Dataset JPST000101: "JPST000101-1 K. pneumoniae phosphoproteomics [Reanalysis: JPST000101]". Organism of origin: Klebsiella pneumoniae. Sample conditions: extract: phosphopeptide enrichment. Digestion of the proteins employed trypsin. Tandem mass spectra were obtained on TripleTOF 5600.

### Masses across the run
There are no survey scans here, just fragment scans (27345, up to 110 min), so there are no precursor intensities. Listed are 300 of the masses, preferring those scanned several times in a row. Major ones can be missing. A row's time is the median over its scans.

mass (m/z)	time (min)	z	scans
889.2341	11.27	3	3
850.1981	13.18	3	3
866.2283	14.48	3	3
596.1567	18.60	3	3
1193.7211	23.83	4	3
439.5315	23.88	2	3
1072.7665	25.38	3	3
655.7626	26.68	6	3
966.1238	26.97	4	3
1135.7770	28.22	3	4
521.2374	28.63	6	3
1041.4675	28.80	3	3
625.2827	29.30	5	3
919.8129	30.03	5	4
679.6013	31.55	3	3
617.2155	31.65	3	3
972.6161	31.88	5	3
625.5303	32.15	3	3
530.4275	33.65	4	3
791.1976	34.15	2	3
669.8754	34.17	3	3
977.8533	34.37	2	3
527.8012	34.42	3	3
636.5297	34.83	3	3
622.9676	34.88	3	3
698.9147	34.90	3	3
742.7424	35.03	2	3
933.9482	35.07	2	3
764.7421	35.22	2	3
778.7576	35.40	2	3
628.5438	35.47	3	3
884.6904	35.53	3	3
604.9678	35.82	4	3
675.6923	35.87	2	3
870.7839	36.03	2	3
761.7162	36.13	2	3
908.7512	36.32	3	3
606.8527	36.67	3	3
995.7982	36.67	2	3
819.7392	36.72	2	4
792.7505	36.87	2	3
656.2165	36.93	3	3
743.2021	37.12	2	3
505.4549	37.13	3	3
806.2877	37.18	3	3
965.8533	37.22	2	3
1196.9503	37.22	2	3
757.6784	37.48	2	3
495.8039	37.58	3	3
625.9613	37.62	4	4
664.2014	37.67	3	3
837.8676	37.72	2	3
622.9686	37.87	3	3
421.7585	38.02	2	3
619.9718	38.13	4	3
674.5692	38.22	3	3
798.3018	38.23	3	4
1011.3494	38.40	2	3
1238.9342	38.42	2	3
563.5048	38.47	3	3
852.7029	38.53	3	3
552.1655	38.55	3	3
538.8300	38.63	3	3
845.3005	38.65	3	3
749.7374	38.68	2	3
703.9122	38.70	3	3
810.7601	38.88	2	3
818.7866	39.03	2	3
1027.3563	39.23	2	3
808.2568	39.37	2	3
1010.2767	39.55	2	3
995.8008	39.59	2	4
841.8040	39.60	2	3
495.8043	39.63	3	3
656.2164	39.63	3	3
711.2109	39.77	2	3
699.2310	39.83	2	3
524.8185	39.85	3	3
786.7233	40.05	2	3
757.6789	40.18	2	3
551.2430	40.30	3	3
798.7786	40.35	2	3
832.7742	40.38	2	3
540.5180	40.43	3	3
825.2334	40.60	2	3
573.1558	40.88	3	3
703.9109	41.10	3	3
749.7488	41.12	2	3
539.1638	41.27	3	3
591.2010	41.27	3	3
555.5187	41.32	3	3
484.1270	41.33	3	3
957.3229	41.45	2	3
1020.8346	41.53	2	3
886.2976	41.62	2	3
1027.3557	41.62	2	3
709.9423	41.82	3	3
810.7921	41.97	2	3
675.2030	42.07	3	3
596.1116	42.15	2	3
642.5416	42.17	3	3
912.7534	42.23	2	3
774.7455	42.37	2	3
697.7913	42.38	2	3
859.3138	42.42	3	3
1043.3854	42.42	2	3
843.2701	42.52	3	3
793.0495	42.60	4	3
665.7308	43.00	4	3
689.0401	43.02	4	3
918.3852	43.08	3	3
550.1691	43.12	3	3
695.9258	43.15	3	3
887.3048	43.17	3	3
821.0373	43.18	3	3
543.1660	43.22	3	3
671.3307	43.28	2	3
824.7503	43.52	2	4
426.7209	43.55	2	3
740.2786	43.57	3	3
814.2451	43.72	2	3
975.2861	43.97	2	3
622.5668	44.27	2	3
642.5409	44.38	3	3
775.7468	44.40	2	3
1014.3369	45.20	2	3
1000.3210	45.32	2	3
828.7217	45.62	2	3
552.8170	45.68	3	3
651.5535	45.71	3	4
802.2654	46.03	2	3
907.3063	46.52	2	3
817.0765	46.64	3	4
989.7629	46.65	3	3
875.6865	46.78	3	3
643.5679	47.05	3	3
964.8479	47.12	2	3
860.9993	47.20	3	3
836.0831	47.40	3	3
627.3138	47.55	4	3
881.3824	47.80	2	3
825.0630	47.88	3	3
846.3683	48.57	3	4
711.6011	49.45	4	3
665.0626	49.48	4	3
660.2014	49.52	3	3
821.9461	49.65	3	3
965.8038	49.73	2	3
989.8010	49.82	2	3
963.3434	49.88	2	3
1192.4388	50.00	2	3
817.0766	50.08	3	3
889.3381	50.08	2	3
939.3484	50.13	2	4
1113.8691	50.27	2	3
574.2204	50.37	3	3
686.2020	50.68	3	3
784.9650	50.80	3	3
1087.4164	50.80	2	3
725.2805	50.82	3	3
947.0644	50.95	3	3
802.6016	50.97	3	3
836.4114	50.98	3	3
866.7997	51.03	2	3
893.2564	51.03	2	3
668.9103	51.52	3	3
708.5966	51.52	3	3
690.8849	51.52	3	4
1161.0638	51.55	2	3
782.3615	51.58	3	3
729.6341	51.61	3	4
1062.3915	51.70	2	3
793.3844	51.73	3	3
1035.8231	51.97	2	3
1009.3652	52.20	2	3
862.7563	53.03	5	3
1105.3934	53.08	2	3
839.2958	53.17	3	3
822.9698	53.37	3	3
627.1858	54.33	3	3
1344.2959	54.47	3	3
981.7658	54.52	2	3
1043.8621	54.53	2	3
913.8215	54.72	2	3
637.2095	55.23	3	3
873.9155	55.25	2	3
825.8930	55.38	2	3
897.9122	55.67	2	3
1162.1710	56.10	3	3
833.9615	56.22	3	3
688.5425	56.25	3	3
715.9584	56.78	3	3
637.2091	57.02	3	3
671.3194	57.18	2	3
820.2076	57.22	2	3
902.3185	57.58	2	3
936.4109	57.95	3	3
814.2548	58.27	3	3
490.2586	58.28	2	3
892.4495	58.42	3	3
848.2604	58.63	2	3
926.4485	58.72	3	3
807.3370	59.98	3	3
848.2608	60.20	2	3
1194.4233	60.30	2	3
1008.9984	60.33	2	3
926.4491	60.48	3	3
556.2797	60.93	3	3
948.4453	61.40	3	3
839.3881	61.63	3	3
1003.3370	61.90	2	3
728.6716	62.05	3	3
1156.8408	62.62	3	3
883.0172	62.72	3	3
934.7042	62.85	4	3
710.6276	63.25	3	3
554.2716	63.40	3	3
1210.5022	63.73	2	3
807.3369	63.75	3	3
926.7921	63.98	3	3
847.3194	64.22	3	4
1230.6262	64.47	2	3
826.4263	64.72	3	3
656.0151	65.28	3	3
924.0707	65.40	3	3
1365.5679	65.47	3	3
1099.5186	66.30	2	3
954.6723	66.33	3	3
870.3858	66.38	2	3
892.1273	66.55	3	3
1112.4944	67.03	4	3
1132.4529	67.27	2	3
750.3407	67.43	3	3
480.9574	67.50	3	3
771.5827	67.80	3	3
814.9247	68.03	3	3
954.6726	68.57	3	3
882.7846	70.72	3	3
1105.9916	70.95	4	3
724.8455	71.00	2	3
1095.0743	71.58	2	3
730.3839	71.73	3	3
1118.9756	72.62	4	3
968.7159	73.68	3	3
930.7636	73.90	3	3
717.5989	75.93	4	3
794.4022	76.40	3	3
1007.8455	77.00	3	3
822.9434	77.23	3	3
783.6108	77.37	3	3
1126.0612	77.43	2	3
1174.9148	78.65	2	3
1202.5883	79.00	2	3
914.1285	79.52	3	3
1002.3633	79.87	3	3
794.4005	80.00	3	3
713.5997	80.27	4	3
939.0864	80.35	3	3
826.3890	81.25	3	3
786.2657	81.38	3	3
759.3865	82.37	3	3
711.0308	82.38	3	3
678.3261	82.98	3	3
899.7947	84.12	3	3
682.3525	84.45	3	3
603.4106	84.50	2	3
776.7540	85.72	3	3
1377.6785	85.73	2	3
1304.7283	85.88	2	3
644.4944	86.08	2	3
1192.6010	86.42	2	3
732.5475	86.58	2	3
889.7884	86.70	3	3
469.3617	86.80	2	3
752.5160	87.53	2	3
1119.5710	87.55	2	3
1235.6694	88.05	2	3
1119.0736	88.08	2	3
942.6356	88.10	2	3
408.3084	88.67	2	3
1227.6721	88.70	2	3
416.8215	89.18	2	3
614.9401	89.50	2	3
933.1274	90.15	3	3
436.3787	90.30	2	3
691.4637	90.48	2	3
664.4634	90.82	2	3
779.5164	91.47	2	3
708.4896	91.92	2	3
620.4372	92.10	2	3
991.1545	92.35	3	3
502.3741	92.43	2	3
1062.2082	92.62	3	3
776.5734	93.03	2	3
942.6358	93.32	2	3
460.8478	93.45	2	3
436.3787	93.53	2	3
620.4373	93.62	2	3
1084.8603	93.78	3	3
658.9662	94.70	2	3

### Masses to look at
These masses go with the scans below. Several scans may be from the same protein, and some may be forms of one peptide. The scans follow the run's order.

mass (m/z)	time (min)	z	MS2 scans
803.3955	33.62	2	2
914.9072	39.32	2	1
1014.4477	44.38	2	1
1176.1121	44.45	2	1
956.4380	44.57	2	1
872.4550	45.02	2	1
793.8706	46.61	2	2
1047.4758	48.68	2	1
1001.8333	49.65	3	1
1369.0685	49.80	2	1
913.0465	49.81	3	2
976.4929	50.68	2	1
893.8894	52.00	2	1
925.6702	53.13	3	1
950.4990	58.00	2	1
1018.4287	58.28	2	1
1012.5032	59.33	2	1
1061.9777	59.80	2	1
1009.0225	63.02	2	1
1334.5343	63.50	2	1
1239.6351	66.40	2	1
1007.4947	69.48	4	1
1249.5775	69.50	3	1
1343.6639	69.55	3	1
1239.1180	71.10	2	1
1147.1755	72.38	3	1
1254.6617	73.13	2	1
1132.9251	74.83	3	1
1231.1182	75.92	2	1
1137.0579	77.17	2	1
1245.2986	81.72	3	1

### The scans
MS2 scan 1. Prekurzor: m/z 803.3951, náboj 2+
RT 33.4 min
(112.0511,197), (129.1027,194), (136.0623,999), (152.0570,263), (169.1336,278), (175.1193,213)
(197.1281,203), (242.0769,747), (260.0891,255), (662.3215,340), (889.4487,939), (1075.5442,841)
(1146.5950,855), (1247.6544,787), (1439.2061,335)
Fragment assignments: 175.12 is y1, 242.08 is b3-H2O, 260.09 is b3, 662.32 is y6, 889.45 is y8, 1075.54 is y10, 1146.60 is y11, 1247.65 is y12
Candidates, best first: {"DGSVTASVQVTNTGNR": "90%"}

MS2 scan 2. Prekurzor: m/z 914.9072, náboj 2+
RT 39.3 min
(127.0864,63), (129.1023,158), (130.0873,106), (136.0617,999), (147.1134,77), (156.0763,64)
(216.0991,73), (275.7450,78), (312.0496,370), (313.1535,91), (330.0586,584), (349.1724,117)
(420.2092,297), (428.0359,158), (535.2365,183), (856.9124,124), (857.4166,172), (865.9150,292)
Fragment assignments: 129.10 is y1-H2O, 130.09 is y1-NH3, 147.11 is y1, 216.10 is b2, 349.17 is y3, 420.21 is y4, 535.24 is y5, 865.92 is parent-H3PO4^2+
Candidates, best first: {"SQSS(ph)DRAQQILDASDK": "45%", "SQS(ph)SDRAQQILDASDK": "35%", "S(ph)QSSDRAQQILDASDK": "10%"}

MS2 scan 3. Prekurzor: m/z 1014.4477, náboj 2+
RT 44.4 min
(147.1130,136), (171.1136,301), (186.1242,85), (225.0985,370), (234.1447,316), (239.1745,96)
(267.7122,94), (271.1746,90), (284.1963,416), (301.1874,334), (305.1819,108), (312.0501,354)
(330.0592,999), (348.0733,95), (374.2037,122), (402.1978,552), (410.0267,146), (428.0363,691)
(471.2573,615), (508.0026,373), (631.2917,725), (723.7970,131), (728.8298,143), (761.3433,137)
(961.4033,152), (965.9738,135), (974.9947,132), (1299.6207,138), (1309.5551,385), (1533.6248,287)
Fragment assignments: 147.11 is y1, 171.11 is b2, 225.10 is internal SH, 234.14 is y2, 284.20 is b3, 305.18 is y3, 374.20 is y4-H3PO4, 471.26 is y5-H3PO4, 631.29 is y6-H3PO4, 961.40 is y10-H3PO4, 1299.62 is b13, 1309.56 is y13-H3PO4, 1533.62 is y15-H3PO4
Candidates, best first: {"VALLSHSNFGSADC(cam)PS(ph)ASK": "98%"}

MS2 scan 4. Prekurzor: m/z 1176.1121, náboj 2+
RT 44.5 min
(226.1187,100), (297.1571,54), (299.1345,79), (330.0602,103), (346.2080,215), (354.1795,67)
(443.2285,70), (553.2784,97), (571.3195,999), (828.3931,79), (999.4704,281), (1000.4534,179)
Fragment assignments: 226.12 is internal PQ, 297.16 is internal PQA, 299.13 is b3-H2O, 346.21 is y4, 354.18 is internal PQAG, 553.28 is b5, 571.32 is y6, 828.39 is b7, 999.47 is b9
Candidates, best first: {"SQTVHFQGNPVSVQGTIPQAGAK": "60%"}

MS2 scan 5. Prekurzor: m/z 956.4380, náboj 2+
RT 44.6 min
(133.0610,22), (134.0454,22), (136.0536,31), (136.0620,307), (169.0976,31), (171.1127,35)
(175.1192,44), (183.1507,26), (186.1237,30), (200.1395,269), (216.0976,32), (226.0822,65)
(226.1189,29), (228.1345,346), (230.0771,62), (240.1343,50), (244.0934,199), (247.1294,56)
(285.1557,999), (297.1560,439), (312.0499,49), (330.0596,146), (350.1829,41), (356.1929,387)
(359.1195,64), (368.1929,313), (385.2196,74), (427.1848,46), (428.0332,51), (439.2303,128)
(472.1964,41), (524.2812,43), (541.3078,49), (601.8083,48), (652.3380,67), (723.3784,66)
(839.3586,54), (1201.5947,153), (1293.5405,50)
Fragment assignments: 134.05 is y1, 169.10 is internal AP, 200.14 is a2, 216.10 is internal NE-CO, 226.08 is internal NE-H2O, 226.12 is internal GAP, 228.13 is b2, 230.08 is internal ND, 240.13 is internal APA, 244.09 is internal NE, 247.13 is y2, 285.16 is b3, 297.16 is internal PAQ, 356.19 is b4, 359.12 is internal DNE, 368.19 is internal APAQ, 439.23 is internal PAQAA, 524.28 is b6, 652.34 is b7, 723.38 is b8
Candidates, best first: {"(cam)-VAGAPAQAAGNNDLDNELD": "40%"}

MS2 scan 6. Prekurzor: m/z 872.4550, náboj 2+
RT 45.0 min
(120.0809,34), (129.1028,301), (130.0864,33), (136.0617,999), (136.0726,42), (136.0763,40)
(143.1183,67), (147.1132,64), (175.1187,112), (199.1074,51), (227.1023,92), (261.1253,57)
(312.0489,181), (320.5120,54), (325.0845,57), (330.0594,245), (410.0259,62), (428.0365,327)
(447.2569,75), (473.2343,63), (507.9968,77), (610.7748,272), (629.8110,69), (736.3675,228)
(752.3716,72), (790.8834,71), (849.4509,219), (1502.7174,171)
Fragment assignments: 175.12 is y1, 629.81 is y11-H2O^2+, 736.37 is y6, 849.45 is y7, 1502.72 is y13
Candidates, best first: {"KIPEQNNALSMELTR": "90%"}

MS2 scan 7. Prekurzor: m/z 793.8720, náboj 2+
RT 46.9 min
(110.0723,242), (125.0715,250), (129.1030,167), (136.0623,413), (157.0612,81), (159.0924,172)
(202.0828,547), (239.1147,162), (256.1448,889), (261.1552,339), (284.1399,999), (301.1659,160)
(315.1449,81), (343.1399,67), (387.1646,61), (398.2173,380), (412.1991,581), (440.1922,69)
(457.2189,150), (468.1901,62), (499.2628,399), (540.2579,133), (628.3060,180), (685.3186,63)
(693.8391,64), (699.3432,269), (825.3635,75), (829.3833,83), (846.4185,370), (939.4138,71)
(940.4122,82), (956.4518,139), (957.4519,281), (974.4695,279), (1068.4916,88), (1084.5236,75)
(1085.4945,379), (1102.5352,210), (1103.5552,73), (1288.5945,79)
Fragment assignments: 110.07 is imm(H), 129.10 is y1-H2O, 159.09 is imm(W), 202.08 is b2, 239.11 is internal TH, 256.14 is internal PW-CO, 261.16 is y2, 284.14 is internal PW, 315.14 is internal WQ, 398.22 is y3, 412.20 is internal PWQ, 468.19 is b4-NH3, 499.26 is y4, 540.26 is internal PWQQ, 628.31 is y5, 699.34 is y6, 829.38 is y7-NH3, 846.42 is y7, 956.45 is y8-H2O, 957.45 is y8-NH3, 974.47 is y8, 1084.52 is y9-H2O, 1085.49 is y9-NH3, 1102.54 is y9, 1288.59 is y10
Candidates, best first: {"SNPWQQFAETHNK": "99%"}

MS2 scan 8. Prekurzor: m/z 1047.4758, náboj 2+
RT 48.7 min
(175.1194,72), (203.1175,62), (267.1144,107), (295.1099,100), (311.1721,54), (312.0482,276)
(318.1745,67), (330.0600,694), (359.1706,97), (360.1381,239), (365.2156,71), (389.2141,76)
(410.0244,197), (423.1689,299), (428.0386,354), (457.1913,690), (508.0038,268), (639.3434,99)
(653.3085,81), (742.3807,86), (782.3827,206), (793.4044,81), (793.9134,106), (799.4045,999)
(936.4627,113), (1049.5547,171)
Fragment assignments: 267.11 is a2, 295.11 is b2, 318.17 is y3, 359.17 is b3-CH4SO, 389.21 is y4, 423.17 is b3, 782.38 is y8-NH3, 799.40 is y8, 936.46 is y9, 1049.55 is y10
Candidates, best first: {"M(ox)FQLS(ph)VQDIHPGQQAGNK": "90%"}

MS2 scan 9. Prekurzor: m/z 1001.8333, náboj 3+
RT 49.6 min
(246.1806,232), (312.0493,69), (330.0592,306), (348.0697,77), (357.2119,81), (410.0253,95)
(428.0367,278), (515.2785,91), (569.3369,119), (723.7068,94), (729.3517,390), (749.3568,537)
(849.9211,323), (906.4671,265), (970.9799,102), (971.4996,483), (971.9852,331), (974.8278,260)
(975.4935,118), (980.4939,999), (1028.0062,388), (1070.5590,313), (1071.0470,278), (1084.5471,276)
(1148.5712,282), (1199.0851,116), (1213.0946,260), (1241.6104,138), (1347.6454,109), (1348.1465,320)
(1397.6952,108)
Fragment assignments: 246.18 is y2, 357.21 is y3-H2O, 515.28 is y5-CH4SO, 569.34 is b5, 729.35 is b13^2+, 849.92 is b15^2+, 906.47 is b16^2+, 970.98 is b17^2+, 980.49 is parent-CH4SO^3+, 1028.01 is b18^2+, 1084.55 is b19^2+, 1148.57 is b20^2+, 1213.09 is b21^2+, 1241.61 is b22^2+
Candidates, best first: {"RAVIESENSAERDQLLENLQEGM(ox)EVK": "90%"}

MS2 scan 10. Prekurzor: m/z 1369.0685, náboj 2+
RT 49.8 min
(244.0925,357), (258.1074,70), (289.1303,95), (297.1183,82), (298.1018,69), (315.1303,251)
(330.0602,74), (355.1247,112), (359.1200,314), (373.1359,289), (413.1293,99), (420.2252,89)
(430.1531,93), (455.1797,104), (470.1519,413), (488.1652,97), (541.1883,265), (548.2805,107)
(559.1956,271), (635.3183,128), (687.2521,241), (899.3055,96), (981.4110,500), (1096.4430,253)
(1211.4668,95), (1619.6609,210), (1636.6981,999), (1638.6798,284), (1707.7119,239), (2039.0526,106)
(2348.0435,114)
Fragment assignments: 244.09 is b3, 258.11 is internal GAE, 289.13 is internal C(cam)K, 315.13 is internal DAQ, 355.12 is b4-H2O, 359.12 is internal QDD, 373.14 is b4, 420.23 is y3, 430.15 is internal DAQD, 470.15 is b5-H2O, 488.17 is b5, 541.19 is b6-H2O, 548.28 is y5, 559.20 is b6, 635.32 is y6, 687.25 is b7, 899.31 is b9-H2O, 981.41 is y9, 1096.44 is y10, 1211.47 is y11, 1619.66 is y15-NH3, 1636.70 is y15, 1707.71 is y16
Candidates, best first: {"DGAEDAQDDLAPSIQDDGC(cam)ESGAC(cam)KI": "99%"}

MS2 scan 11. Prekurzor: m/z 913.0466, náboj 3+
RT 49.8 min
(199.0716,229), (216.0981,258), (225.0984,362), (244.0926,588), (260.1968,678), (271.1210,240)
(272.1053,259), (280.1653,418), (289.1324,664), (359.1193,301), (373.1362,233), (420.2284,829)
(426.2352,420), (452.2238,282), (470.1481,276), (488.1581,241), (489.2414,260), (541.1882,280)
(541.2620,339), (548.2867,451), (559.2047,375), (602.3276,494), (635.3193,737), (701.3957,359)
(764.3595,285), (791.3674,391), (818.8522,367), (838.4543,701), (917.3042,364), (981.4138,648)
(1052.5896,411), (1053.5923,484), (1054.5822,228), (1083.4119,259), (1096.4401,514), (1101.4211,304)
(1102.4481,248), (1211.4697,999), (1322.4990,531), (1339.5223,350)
The same neutral mass as scan 10, at another charge and at about the same time. Shared peaks include that scan's b5, b6, y3, y5, y6, y9, y10 and y11.
Fragment assignments: 216.10 is a3, 244.09 is b3, 260.20 is y2, 289.13 is internal C(cam)K, 359.12 is internal QDD, 373.14 is b4, 420.23 is y3, 426.24 is internal PSIQ, 470.15 is b5-H2O, 488.16 is b5, 541.19 is b6-H2O, 541.26 is internal PSIQD, 548.29 is y5, 559.20 is b6, 635.32 is y6, 764.36 is y7, 818.85 is y15^2+, 917.30 is b9, 981.41 is y9, 1083.41 is b11-H2O, 1096.44 is y10, 1211.47 is y11, 1322.50 is y12-NH3, 1339.52 is y12
Candidates, best first: {"DGAEDAQDDLAPSIQDDGC(cam)ESGAC(cam)KI": "99%"}

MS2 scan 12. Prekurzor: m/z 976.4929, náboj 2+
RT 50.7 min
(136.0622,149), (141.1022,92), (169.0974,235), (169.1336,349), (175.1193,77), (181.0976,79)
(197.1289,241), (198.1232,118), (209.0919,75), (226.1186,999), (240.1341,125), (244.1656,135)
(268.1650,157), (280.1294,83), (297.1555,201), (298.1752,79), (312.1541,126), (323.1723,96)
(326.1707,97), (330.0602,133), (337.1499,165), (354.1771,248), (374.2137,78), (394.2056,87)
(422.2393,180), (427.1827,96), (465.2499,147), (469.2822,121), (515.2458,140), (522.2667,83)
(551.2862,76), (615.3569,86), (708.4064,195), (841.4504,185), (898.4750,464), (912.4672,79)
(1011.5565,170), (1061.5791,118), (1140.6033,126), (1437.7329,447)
Fragment assignments: 175.12 is y1, 240.13 is internal APA, 268.17 is internal LGP, 312.15 is b3-H2O, 354.18 is internal NAPA, 374.21 is y3, 427.18 is b4-NH3, 515.25 is b5, 615.36 is y5, 841.45 is y7, 898.48 is y8, 1011.56 is y9, 1140.60 is y10, 1437.73 is y13
Candidates, best first: {"DTINAPAEELGPEQLAQR": "90%"}

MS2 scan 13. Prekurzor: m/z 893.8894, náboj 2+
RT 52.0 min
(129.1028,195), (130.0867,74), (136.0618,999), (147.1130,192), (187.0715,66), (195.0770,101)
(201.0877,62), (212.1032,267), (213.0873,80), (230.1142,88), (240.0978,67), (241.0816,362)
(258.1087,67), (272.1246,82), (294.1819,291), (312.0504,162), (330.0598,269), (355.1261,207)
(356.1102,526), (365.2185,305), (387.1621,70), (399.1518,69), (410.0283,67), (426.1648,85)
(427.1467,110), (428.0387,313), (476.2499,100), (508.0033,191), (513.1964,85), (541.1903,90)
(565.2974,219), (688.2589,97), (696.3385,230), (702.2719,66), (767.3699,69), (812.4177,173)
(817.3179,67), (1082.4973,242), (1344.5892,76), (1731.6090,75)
Fragment assignments: 129.10 is y1-H2O, 130.09 is y1-NH3, 147.11 is y1, 187.07 is internal DA, 201.09 is internal AE, 230.11 is a2, 240.10 is b2-H2O, 241.08 is b2-NH3, 258.11 is b2, 272.12 is internal AEA, 294.18 is y2, 355.13 is b3-H2O, 356.11 is b3-NH3, 365.22 is y3, 387.16 is internal SNNA, 426.16 is b4-H2O, 427.15 is b4-NH3, 476.25 is y4-H2O, 541.19 is b5-NH3, 565.30 is y5, 688.26 is b6-NH3, 696.34 is y6, 767.37 is y7, 1082.50 is y10
Candidates, best first: {"QEDANFSNNAMAEAFK": "99%"}

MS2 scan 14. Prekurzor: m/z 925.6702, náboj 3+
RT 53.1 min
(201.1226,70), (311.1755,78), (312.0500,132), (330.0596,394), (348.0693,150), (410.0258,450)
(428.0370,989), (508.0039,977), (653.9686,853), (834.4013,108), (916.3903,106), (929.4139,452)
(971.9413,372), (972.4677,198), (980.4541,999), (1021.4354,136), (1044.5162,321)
Fragment assignments: nothing assigned
Candidates, best first: none found

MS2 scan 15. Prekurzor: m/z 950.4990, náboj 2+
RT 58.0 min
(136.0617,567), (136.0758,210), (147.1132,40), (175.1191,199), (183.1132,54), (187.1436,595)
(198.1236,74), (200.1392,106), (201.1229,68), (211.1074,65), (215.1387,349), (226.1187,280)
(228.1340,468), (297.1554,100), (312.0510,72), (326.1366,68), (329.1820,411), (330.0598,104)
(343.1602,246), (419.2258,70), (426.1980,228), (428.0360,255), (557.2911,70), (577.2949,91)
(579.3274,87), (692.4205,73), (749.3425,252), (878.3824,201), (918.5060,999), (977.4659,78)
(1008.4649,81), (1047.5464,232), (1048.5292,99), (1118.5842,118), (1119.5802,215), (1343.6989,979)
Fragment assignments: 136.08 is imm(Y), 175.12 is y1, 187.14 is a2, 198.12 is internal PQ-CO, 200.14 is internal IN-CO, 215.14 is b2, 226.12 is internal PQ, 228.13 is internal IN, 297.16 is internal PQA, 329.18 is b3, 343.16 is internal NLD, 426.20 is internal PQAE, 557.29 is b5, 579.33 is y5, 918.51 is y8, 1047.55 is y9, 1118.58 is y10, 1343.70 is y12
Candidates, best first: {"TINLDPQAEPEIYGAIR": "99%"}

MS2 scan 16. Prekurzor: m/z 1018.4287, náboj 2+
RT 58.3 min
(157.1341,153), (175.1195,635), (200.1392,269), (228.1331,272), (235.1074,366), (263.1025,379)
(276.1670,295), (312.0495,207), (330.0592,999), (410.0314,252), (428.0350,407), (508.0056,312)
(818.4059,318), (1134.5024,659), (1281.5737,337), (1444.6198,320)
Fragment assignments: 175.12 is y1, 235.11 is a2, 263.10 is b2, 276.17 is y2, 818.41 is y7, 1134.50 is y10, 1281.57 is y11, 1444.62 is y12
Candidates, best first: {"DFDDVYFSNDNGLEETR": "90%"}

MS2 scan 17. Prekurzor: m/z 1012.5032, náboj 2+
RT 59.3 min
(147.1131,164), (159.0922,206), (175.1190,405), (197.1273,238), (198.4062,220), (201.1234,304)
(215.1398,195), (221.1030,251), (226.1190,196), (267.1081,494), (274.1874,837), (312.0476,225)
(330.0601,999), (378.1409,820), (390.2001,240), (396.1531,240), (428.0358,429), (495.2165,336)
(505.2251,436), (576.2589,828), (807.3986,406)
Fragment assignments: 147.11 is y1, 197.13 is internal TI-H2O, 215.14 is internal TI, 267.11 is b2, 378.14 is b3-H2O, 390.20 is y3, 396.15 is b3, 495.22 is b4, 505.23 is y4, 576.26 is y5, 807.40 is b7
Candidates, best first: {"HEEVQALLGDAATIADQDK": "90%"}

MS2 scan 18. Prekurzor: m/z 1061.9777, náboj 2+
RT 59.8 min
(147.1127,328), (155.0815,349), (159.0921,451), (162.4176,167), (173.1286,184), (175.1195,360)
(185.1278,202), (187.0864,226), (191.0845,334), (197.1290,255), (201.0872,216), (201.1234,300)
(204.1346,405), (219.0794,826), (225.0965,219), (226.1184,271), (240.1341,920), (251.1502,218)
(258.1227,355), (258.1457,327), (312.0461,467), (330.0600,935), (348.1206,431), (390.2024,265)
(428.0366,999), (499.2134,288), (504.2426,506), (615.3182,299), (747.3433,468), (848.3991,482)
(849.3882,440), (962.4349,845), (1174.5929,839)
Fragment assignments: 147.11 is y1, 155.08 is b2-CH4SO, 159.09 is imm(W), 191.08 is a2, 201.09 is internal AE, 204.13 is y2, 219.08 is b2, 258.12 is internal AW, 348.12 is b3, 390.20 is y4, 499.21 is b6-CH4SO, 504.24 is y5, 747.34 is y7, 848.40 is y8, 962.43 is y9, 1174.59 is y11
Candidates, best first: {"M(ox)AESGAEAWLVNTGWNGEGK": "99%"}

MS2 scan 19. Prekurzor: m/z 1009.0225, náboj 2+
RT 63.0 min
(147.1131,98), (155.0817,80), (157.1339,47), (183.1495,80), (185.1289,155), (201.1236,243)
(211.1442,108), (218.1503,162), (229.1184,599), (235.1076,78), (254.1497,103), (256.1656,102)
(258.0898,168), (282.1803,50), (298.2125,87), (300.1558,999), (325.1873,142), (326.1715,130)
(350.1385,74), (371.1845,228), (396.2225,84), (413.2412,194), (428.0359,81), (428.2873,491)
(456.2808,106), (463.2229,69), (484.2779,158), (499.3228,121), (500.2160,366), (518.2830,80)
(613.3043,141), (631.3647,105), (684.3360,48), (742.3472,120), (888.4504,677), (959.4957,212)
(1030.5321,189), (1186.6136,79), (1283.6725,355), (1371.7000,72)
Fragment assignments: 147.11 is y1, 155.08 is internal PG, 157.13 is internal LA-CO, 185.13 is internal LA, 201.12 is a2, 229.12 is b2, 235.11 is internal AY, 254.15 is internal PGV, 256.17 is internal ALA, 258.09 is internal PC(cam), 298.21 is internal LAL, 300.16 is b3, 325.19 is internal PGVA, 396.22 is internal PGVAA, 413.24 is b4, 456.28 is a5, 484.28 is b5, 500.22 is internal PC(cam)LE, 518.28 is y4, 613.30 is internal PC(cam)LEI, 631.36 is y5, 742.35 is internal PC(cam)LEIE, 888.45 is b9, 959.50 is y8, 1030.53 is y9, 1186.61 is y11, 1283.67 is y12
Candidates, best first: {"DLALAYSPGVAAPC(cam)LEIEK": "99%"}

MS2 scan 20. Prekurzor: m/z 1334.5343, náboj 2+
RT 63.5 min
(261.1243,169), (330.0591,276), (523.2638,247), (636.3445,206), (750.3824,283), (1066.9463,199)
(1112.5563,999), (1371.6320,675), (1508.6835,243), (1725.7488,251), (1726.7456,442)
Fragment assignments: 523.26 is y4, 636.34 is y5, 750.38 is y6, 1112.56 is y9, 1371.63 is y12, 1508.68 is y13, 1725.75 is y15, 1726.75 is y15 isotope
Candidates, best first: {"DGC(cam)GFSFGDGC(cam)HGSDSQFNLFNSR": "90%"}

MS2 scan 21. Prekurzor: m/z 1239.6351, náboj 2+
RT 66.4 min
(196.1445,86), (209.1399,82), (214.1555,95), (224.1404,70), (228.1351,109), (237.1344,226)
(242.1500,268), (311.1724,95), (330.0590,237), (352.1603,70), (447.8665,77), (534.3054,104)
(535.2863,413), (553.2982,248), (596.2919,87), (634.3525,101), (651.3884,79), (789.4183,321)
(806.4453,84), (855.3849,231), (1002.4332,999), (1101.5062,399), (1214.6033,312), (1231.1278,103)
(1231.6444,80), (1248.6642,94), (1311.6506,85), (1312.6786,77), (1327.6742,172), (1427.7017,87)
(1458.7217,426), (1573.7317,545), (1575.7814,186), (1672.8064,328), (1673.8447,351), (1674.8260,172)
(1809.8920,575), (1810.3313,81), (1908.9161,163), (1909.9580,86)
Fragment assignments: 209.14 is internal VH-CO, 214.16 is a2, 224.14 is b2-H2O, 228.14 is internal IN, 237.13 is internal VH, 242.15 is b2, 352.16 is internal HVD, 553.30 is b5-NH3, 651.39 is b6-H2O, 789.42 is b7-NH3, 806.45 is b7, 1002.43 is y8, 1101.51 is y9, 1214.60 is y10, 1231.13 is parent-NH3^2+, 1327.67 is y11, 1458.72 is y12, 1573.73 is y13, 1672.81 is y14, 1809.89 is y15, 1908.92 is y16
Candidates, best first: {"QLINTVHVDMLIVPLRDEEDE": "99%"}

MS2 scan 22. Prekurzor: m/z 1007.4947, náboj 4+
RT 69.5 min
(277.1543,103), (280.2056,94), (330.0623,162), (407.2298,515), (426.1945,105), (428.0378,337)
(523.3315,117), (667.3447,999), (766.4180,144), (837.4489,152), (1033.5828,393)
Fragment assignments: 277.15 is internal LY, 407.23 is y3, 667.34 is y5, 766.42 is y6, 837.45 is y7, 1033.58 is y9
Candidates, best first: {"VLYSQTYYSIGGGFIVDEEHFGQTTEAPVAVPYPYK at M+1": "55%"}

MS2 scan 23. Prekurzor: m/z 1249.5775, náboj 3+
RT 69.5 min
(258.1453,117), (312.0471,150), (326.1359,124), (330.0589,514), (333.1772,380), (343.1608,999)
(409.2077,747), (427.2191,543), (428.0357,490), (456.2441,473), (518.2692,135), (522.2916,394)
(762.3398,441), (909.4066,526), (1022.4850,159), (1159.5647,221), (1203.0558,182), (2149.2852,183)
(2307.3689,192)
Fragment assignments: 258.15 is y2-H2O, 326.14 is b3-NH3, 333.18 is y3, 343.16 is b3, 456.24 is b4, 762.34 is y6, 909.41 is y7, 1022.49 is y8
Candidates, best first: {"NLDLIC(cam)ANDVSQPNQGFNSDSNALHLFWQDGEK": "60%"}

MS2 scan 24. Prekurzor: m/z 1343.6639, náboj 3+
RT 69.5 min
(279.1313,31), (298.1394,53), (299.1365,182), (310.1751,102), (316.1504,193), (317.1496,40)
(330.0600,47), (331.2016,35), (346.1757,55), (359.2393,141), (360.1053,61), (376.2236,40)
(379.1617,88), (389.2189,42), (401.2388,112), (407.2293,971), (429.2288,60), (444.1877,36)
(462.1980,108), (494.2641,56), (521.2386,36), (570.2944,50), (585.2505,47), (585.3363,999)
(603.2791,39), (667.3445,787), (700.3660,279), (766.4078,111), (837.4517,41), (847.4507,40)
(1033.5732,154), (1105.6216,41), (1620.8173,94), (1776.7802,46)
Fragment assignments: 298.14 is internal EAP, 310.18 is y2, 376.22 is b3, 379.16 is internal YSQ, 389.22 is y3-H2O, 407.23 is y3, 521.24 is internal PYPY, 570.29 is y4, 667.34 is y5, 766.41 is y6, 837.45 is y7, 1033.57 is y9, 1620.82 is y15
Candidates, best first: {"VLYSQTYYSIGGGFIVDEEHFGQTTEAPVAVPYPYK at M+3": "90%"}

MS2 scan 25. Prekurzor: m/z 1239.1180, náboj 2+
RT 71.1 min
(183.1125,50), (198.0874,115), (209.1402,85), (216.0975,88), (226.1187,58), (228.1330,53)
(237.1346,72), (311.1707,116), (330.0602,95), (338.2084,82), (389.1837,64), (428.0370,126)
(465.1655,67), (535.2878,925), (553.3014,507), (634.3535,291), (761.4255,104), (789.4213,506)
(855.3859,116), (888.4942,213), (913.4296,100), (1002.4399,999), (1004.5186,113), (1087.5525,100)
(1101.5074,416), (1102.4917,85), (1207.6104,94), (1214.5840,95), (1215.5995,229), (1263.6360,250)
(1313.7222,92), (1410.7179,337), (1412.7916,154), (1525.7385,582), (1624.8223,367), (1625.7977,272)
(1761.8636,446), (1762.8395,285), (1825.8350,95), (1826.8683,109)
Compared with scan 21, this peptide measures about 1.03 Da lighter. Shared peaks include scan 21's y8, y9 and y10.
Fragment assignments: 198.09 is internal NT-H2O, 209.14 is internal VH-CO, 216.10 is internal NT, 228.13 is internal IN, 237.13 is internal VH, 338.21 is b3, 535.29 is b5-H2O, 553.30 is b5, 634.35 is b6-H2O, 761.43 is a7, 789.42 is b7, 888.49 is b8, 913.43 is y15^2+, 1002.44 is y8, 1101.51 is y9, 1214.58 is y10, 1263.64 is b11, 1410.72 is y12-CH4SO, 1525.74 is y13-CH4SO, 1761.86 is y15-CH4SO, 1825.84 is y15
Candidates, best first: {"(pyro)-QLINTVHVDM(ox)LIVPLRDEEDE": "90%"}

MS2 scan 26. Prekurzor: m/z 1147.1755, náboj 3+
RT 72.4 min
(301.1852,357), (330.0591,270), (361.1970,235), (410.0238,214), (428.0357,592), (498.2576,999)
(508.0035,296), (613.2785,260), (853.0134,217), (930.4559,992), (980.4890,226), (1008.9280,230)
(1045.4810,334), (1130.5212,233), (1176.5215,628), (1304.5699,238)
Fragment assignments: 361.20 is y2, 498.26 is y3, 613.28 is y4, 930.46 is y7, 1045.48 is y8, 1176.52 is y9, 1304.57 is y10
Candidates, best first: {"GKYDHHLLEDYTEEEFQQMDGFLDHWR at M+1": "85%"}

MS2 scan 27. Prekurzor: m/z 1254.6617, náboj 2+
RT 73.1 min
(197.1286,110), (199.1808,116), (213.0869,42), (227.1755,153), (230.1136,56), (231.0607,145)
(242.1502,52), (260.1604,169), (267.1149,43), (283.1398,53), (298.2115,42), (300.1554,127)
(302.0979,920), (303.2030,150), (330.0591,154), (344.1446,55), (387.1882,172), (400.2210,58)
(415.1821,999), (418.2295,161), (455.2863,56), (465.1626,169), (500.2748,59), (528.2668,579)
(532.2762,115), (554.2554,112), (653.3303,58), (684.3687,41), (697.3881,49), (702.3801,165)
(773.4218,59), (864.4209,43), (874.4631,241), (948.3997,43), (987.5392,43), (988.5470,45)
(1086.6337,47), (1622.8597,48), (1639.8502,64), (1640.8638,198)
Fragment assignments: 197.13 is internal PV, 199.18 is internal II-CO, 213.09 is internal DP, 227.18 is internal II, 230.11 is internal TAG, 231.06 is b2, 242.15 is internal AGL, 298.21 is internal AII, 300.16 is internal DAI, 302.10 is b3, 303.20 is y3, 387.19 is a4, 400.22 is y4-H2O, 415.18 is b4, 418.23 is y4, 455.29 is internal IILD, 500.27 is a5, 528.27 is b5, 532.28 is y5, 554.26 is internal PVNQD, 653.33 is internal PVNQDV, 702.38 is y7, 773.42 is y8, 874.46 is y9, 987.54 is y10, 988.55 is y10 isotope, 1622.86 is y16-NH3, 1639.85 is y16
Candidates, best first: {"DDAIIILDPVNQDVITAGLNN(deam)GVK": "98%"}

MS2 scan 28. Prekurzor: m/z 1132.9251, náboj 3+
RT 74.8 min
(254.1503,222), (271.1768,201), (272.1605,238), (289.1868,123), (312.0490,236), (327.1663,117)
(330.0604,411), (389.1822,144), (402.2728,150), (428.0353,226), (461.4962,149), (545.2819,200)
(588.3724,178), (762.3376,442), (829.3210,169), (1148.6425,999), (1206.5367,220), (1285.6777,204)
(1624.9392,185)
Fragment assignments: 254.15 is b3-H2O, 271.18 is y3-H2O, 272.16 is b3, 289.19 is y3, 327.17 is internal TQP, 402.27 is y4, 588.37 is y6, 1148.64 is y11, 1285.68 is y12, 1624.94 is y15
Candidates, best first: {"GITQPTPTFSAC(cam)YGAAFLLLHPTQYASVLAAK at M+2": "60%"}

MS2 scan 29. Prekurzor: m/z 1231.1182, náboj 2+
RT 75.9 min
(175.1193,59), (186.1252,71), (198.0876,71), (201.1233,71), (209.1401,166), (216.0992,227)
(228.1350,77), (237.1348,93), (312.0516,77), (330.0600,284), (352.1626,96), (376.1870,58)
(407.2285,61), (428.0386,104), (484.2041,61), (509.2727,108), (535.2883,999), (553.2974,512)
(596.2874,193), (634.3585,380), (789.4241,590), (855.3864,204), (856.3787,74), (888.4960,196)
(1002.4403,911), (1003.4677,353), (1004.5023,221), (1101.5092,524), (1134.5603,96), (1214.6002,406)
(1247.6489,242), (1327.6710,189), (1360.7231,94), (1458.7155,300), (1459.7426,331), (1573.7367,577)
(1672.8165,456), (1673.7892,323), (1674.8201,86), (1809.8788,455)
Against scan 25, this peptide measures about 16.00 Da lighter. Shared peaks include scan 25's b5, b7, b8, y8, y9 and y10. Shifted by that mass: scan 25's b11 to 1247.65.
Fragment assignments: 198.09 is internal NT-H2O, 201.12 is internal TV, 209.14 is internal VH-CO, 216.10 is internal NT, 228.14 is internal IN, 237.13 is internal VH, 352.16 is internal HVD, 535.29 is b5-H2O, 553.30 is b5, 634.36 is b6-H2O, 789.42 is b7, 888.50 is b8, 1002.44 is y8, 1101.51 is y9, 1134.56 is b10, 1214.60 is y10, 1247.65 is b11, 1327.67 is y11, 1360.72 is b12, 1458.72 is y12, 1573.74 is y13, 1672.82 is y14, 1809.88 is y15
Candidates, best first: {"(pyro)-QLINTVHVDMLIVPLRDEEDE": "90%"}

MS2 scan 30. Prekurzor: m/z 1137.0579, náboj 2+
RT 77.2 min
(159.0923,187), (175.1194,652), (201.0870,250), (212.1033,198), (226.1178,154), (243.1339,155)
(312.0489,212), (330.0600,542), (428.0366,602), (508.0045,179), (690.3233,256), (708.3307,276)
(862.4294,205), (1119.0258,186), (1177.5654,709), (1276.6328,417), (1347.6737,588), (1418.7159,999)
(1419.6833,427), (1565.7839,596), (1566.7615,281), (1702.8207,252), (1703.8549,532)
Fragment assignments: 159.09 is imm(W), 175.12 is y1, 201.09 is b2, 243.13 is internal LE, 690.32 is b6-H2O, 708.33 is b6, 1177.57 is y10, 1276.63 is y11, 1347.67 is y12, 1418.72 is y13, 1565.78 is y14, 1702.82 is y15
Candidates, best first: {"EALEQHFAAVWEVMSAGIER": "90%"}

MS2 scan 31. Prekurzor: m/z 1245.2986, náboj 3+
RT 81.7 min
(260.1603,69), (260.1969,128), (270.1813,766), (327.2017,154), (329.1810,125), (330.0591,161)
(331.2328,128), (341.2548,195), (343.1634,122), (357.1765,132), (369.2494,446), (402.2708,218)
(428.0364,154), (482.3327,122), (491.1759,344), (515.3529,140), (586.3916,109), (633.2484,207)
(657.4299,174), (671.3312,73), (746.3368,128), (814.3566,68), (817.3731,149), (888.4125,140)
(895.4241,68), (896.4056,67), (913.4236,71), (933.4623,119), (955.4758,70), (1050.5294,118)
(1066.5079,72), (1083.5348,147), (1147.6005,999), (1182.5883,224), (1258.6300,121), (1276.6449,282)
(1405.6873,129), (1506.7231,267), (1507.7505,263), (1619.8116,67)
Fragment assignments: 260.20 is y2, 270.18 is b3, 327.20 is internal QVV, 329.18 is internal SQL, 331.23 is y3, 341.25 is a4, 343.16 is internal DQV, 357.18 is internal NEI, 369.25 is b4, 402.27 is y4, 482.33 is b5, 491.18 is internal PDYD, 515.35 is y5, 586.39 is y6, 633.25 is internal PDYDAA, 657.43 is y7, 955.48 is b9, 1050.53 is y10, 1066.51 is b10-NH3, 1083.53 is b10, 1147.60 is y11, 1182.59 is b11, 1258.63 is y12-H2O, 1276.64 is y12, 1405.69 is y13, 1506.72 is y14, 1619.81 is y15
Candidates, best first: {"AVVVIDENDQVVYSQLVNEITEEPDYDAALAALK": "99%"}

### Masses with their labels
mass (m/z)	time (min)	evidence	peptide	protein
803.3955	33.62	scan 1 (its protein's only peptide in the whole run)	DGSVTASVQVTNTGNR	Periplasmic beta-glucosidase (A0AAX1BSA5) (rests on one peptide)
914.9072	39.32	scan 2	SQSS(ph)DRAQQILDASDK (site uncertain)	talB
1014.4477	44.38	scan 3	VALLSHSNFGSADC(cam)PS(ph)ASK	NADP-dependent malic enzyme (A0A422ZQ42)
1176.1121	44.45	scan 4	SQTVHFQGNPVSVQGTIPQAGAK (uncertain)	tpx, if the peptide is right
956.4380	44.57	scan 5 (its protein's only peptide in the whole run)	(cam)-VAGAPAQAAGNNDLDNELD (only a guess)	PTS mannose/fructose/sorbose transporter subunit IIC (A0AAW9UVY7), if the peptide is right (rests on one peptide)
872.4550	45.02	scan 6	KIPEQNNALSMELTR	DUF1471 domain-containing protein (A0A332K0C0)
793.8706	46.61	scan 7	SNPWQQFAETHNK	rpsA
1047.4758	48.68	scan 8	M(ox)FQLS(ph)VQDIHPGQQAGNK	fruB
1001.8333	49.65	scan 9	RAVIESENSAERDQLLENLQEGM(ox)EVK	rpsA
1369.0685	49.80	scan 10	DGAEDAQDDLAPSIQDDGC(cam)ESGAC(cam)KI	nrdA
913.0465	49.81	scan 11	DGAEDAQDDLAPSIQDDGC(cam)ESGAC(cam)KI	nrdA
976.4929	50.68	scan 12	DTINAPAEELGPEQLAQR	pepB
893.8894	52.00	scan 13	QEDANFSNNAMAEAFK	rpsA
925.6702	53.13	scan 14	unlabelled	-
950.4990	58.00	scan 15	TINLDPQAEPEIYGAIR	Phosphoenolpyruvate carboxykinase (ATP) (A0A377W428)
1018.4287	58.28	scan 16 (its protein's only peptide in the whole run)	DFDDVYFSNDNGLEETR	mnmC (rests on one peptide)
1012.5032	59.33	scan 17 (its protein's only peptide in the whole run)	HEEVQALLGDAATIADQDK	prfA (rests on one peptide)
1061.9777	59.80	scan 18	M(ox)AESGAEAWLVNTGWNGEGK	Phosphoenolpyruvate carboxykinase (ATP) (A0A377W428)
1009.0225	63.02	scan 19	DLALAYSPGVAAPC(cam)LEIEK	NADP-dependent malic enzyme (A0A422ZQ42)
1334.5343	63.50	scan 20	DGC(cam)GFSFGDGC(cam)HGSDSQFNLFNSR	Respiratory nitrate reductase subunit beta (A0A2X3CV88) (or a close relative)
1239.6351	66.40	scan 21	QLINTVHVDMLIVPLRDEEDE	uspA
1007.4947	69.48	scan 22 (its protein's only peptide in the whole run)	VLYSQTYYSIGGGFIVDEEHFGQTTEAPVAVPYPYK at M+1 (uncertain)	sdaB, if the peptide is right (rests on one peptide)
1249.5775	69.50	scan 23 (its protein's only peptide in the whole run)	NLDLIC(cam)ANDVSQPNQGFNSDSNALHLFWQDGEK (uncertain)	dfp, if the peptide is right (rests on one peptide)
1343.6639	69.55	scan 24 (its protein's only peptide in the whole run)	VLYSQTYYSIGGGFIVDEEHFGQTTEAPVAVPYPYK at M+3	sdaB (rests on one peptide)
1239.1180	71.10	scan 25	(pyro)-QLINTVHVDM(ox)LIVPLRDEEDE	uspA
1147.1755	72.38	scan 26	GKYDHHLLEDYTEEEFQQMDGFLDHWR at M+1	nrdA
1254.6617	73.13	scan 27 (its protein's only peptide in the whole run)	DDAIIILDPVNQDVITAGLNN(deam)GVK	Aspartate-semialdehyde dehydrogenase (A0A2X3C703) (rests on one peptide)
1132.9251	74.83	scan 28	GITQPTPTFSAC(cam)YGAAFLLLHPTQYASVLAAK at M+2 (uncertain)	Phosphoenolpyruvate carboxykinase (ATP) (A0A377W428), if the peptide is right
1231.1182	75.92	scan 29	(pyro)-QLINTVHVDMLIVPLRDEEDE	uspA
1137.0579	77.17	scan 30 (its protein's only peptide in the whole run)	EALEQHFAAVWEVMSAGIER	sdaB (rests on one peptide)
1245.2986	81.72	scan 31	AVVVIDENDQVVYSQLVNEITEEPDYDAALAALK	tpx

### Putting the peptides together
- Scans 3 and 19: 2 peptides of NADP-dependent malic enzyme (B5L96_12910, A0A422ZQ42). These scans cover residues 34-52 and 629-647 of its 759 residues.
- Scans 7, 9 and 13: 3 peptides of 30S ribosomal protein S1 (rpsA, A0A0J4XUS8). These scans cover residues 171-196, 351-363 and 537-552 of its 557 residues.
- Scans 10, 11 and 26: 2 peptides of Ribonucleoside-diphosphate reductase (nrdA, W9BBL2). These scans cover residues 113-139 and 736-761 of its 761 residues.
- Scans 15 and 18: 2 peptides of Phosphoenolpyruvate carboxykinase (ATP) (pckA_2, A0A377W428). These scans cover residues 289-305 and 429-448 of its 578 residues. Scan 28 may belong here too.
- Scans 24 and 30: 2 peptides of L-serine dehydratase (sdaB, A0A377Y508). These scans cover residues 137-172 and 203-222 of its 455 residues. Scan 22 may belong here too.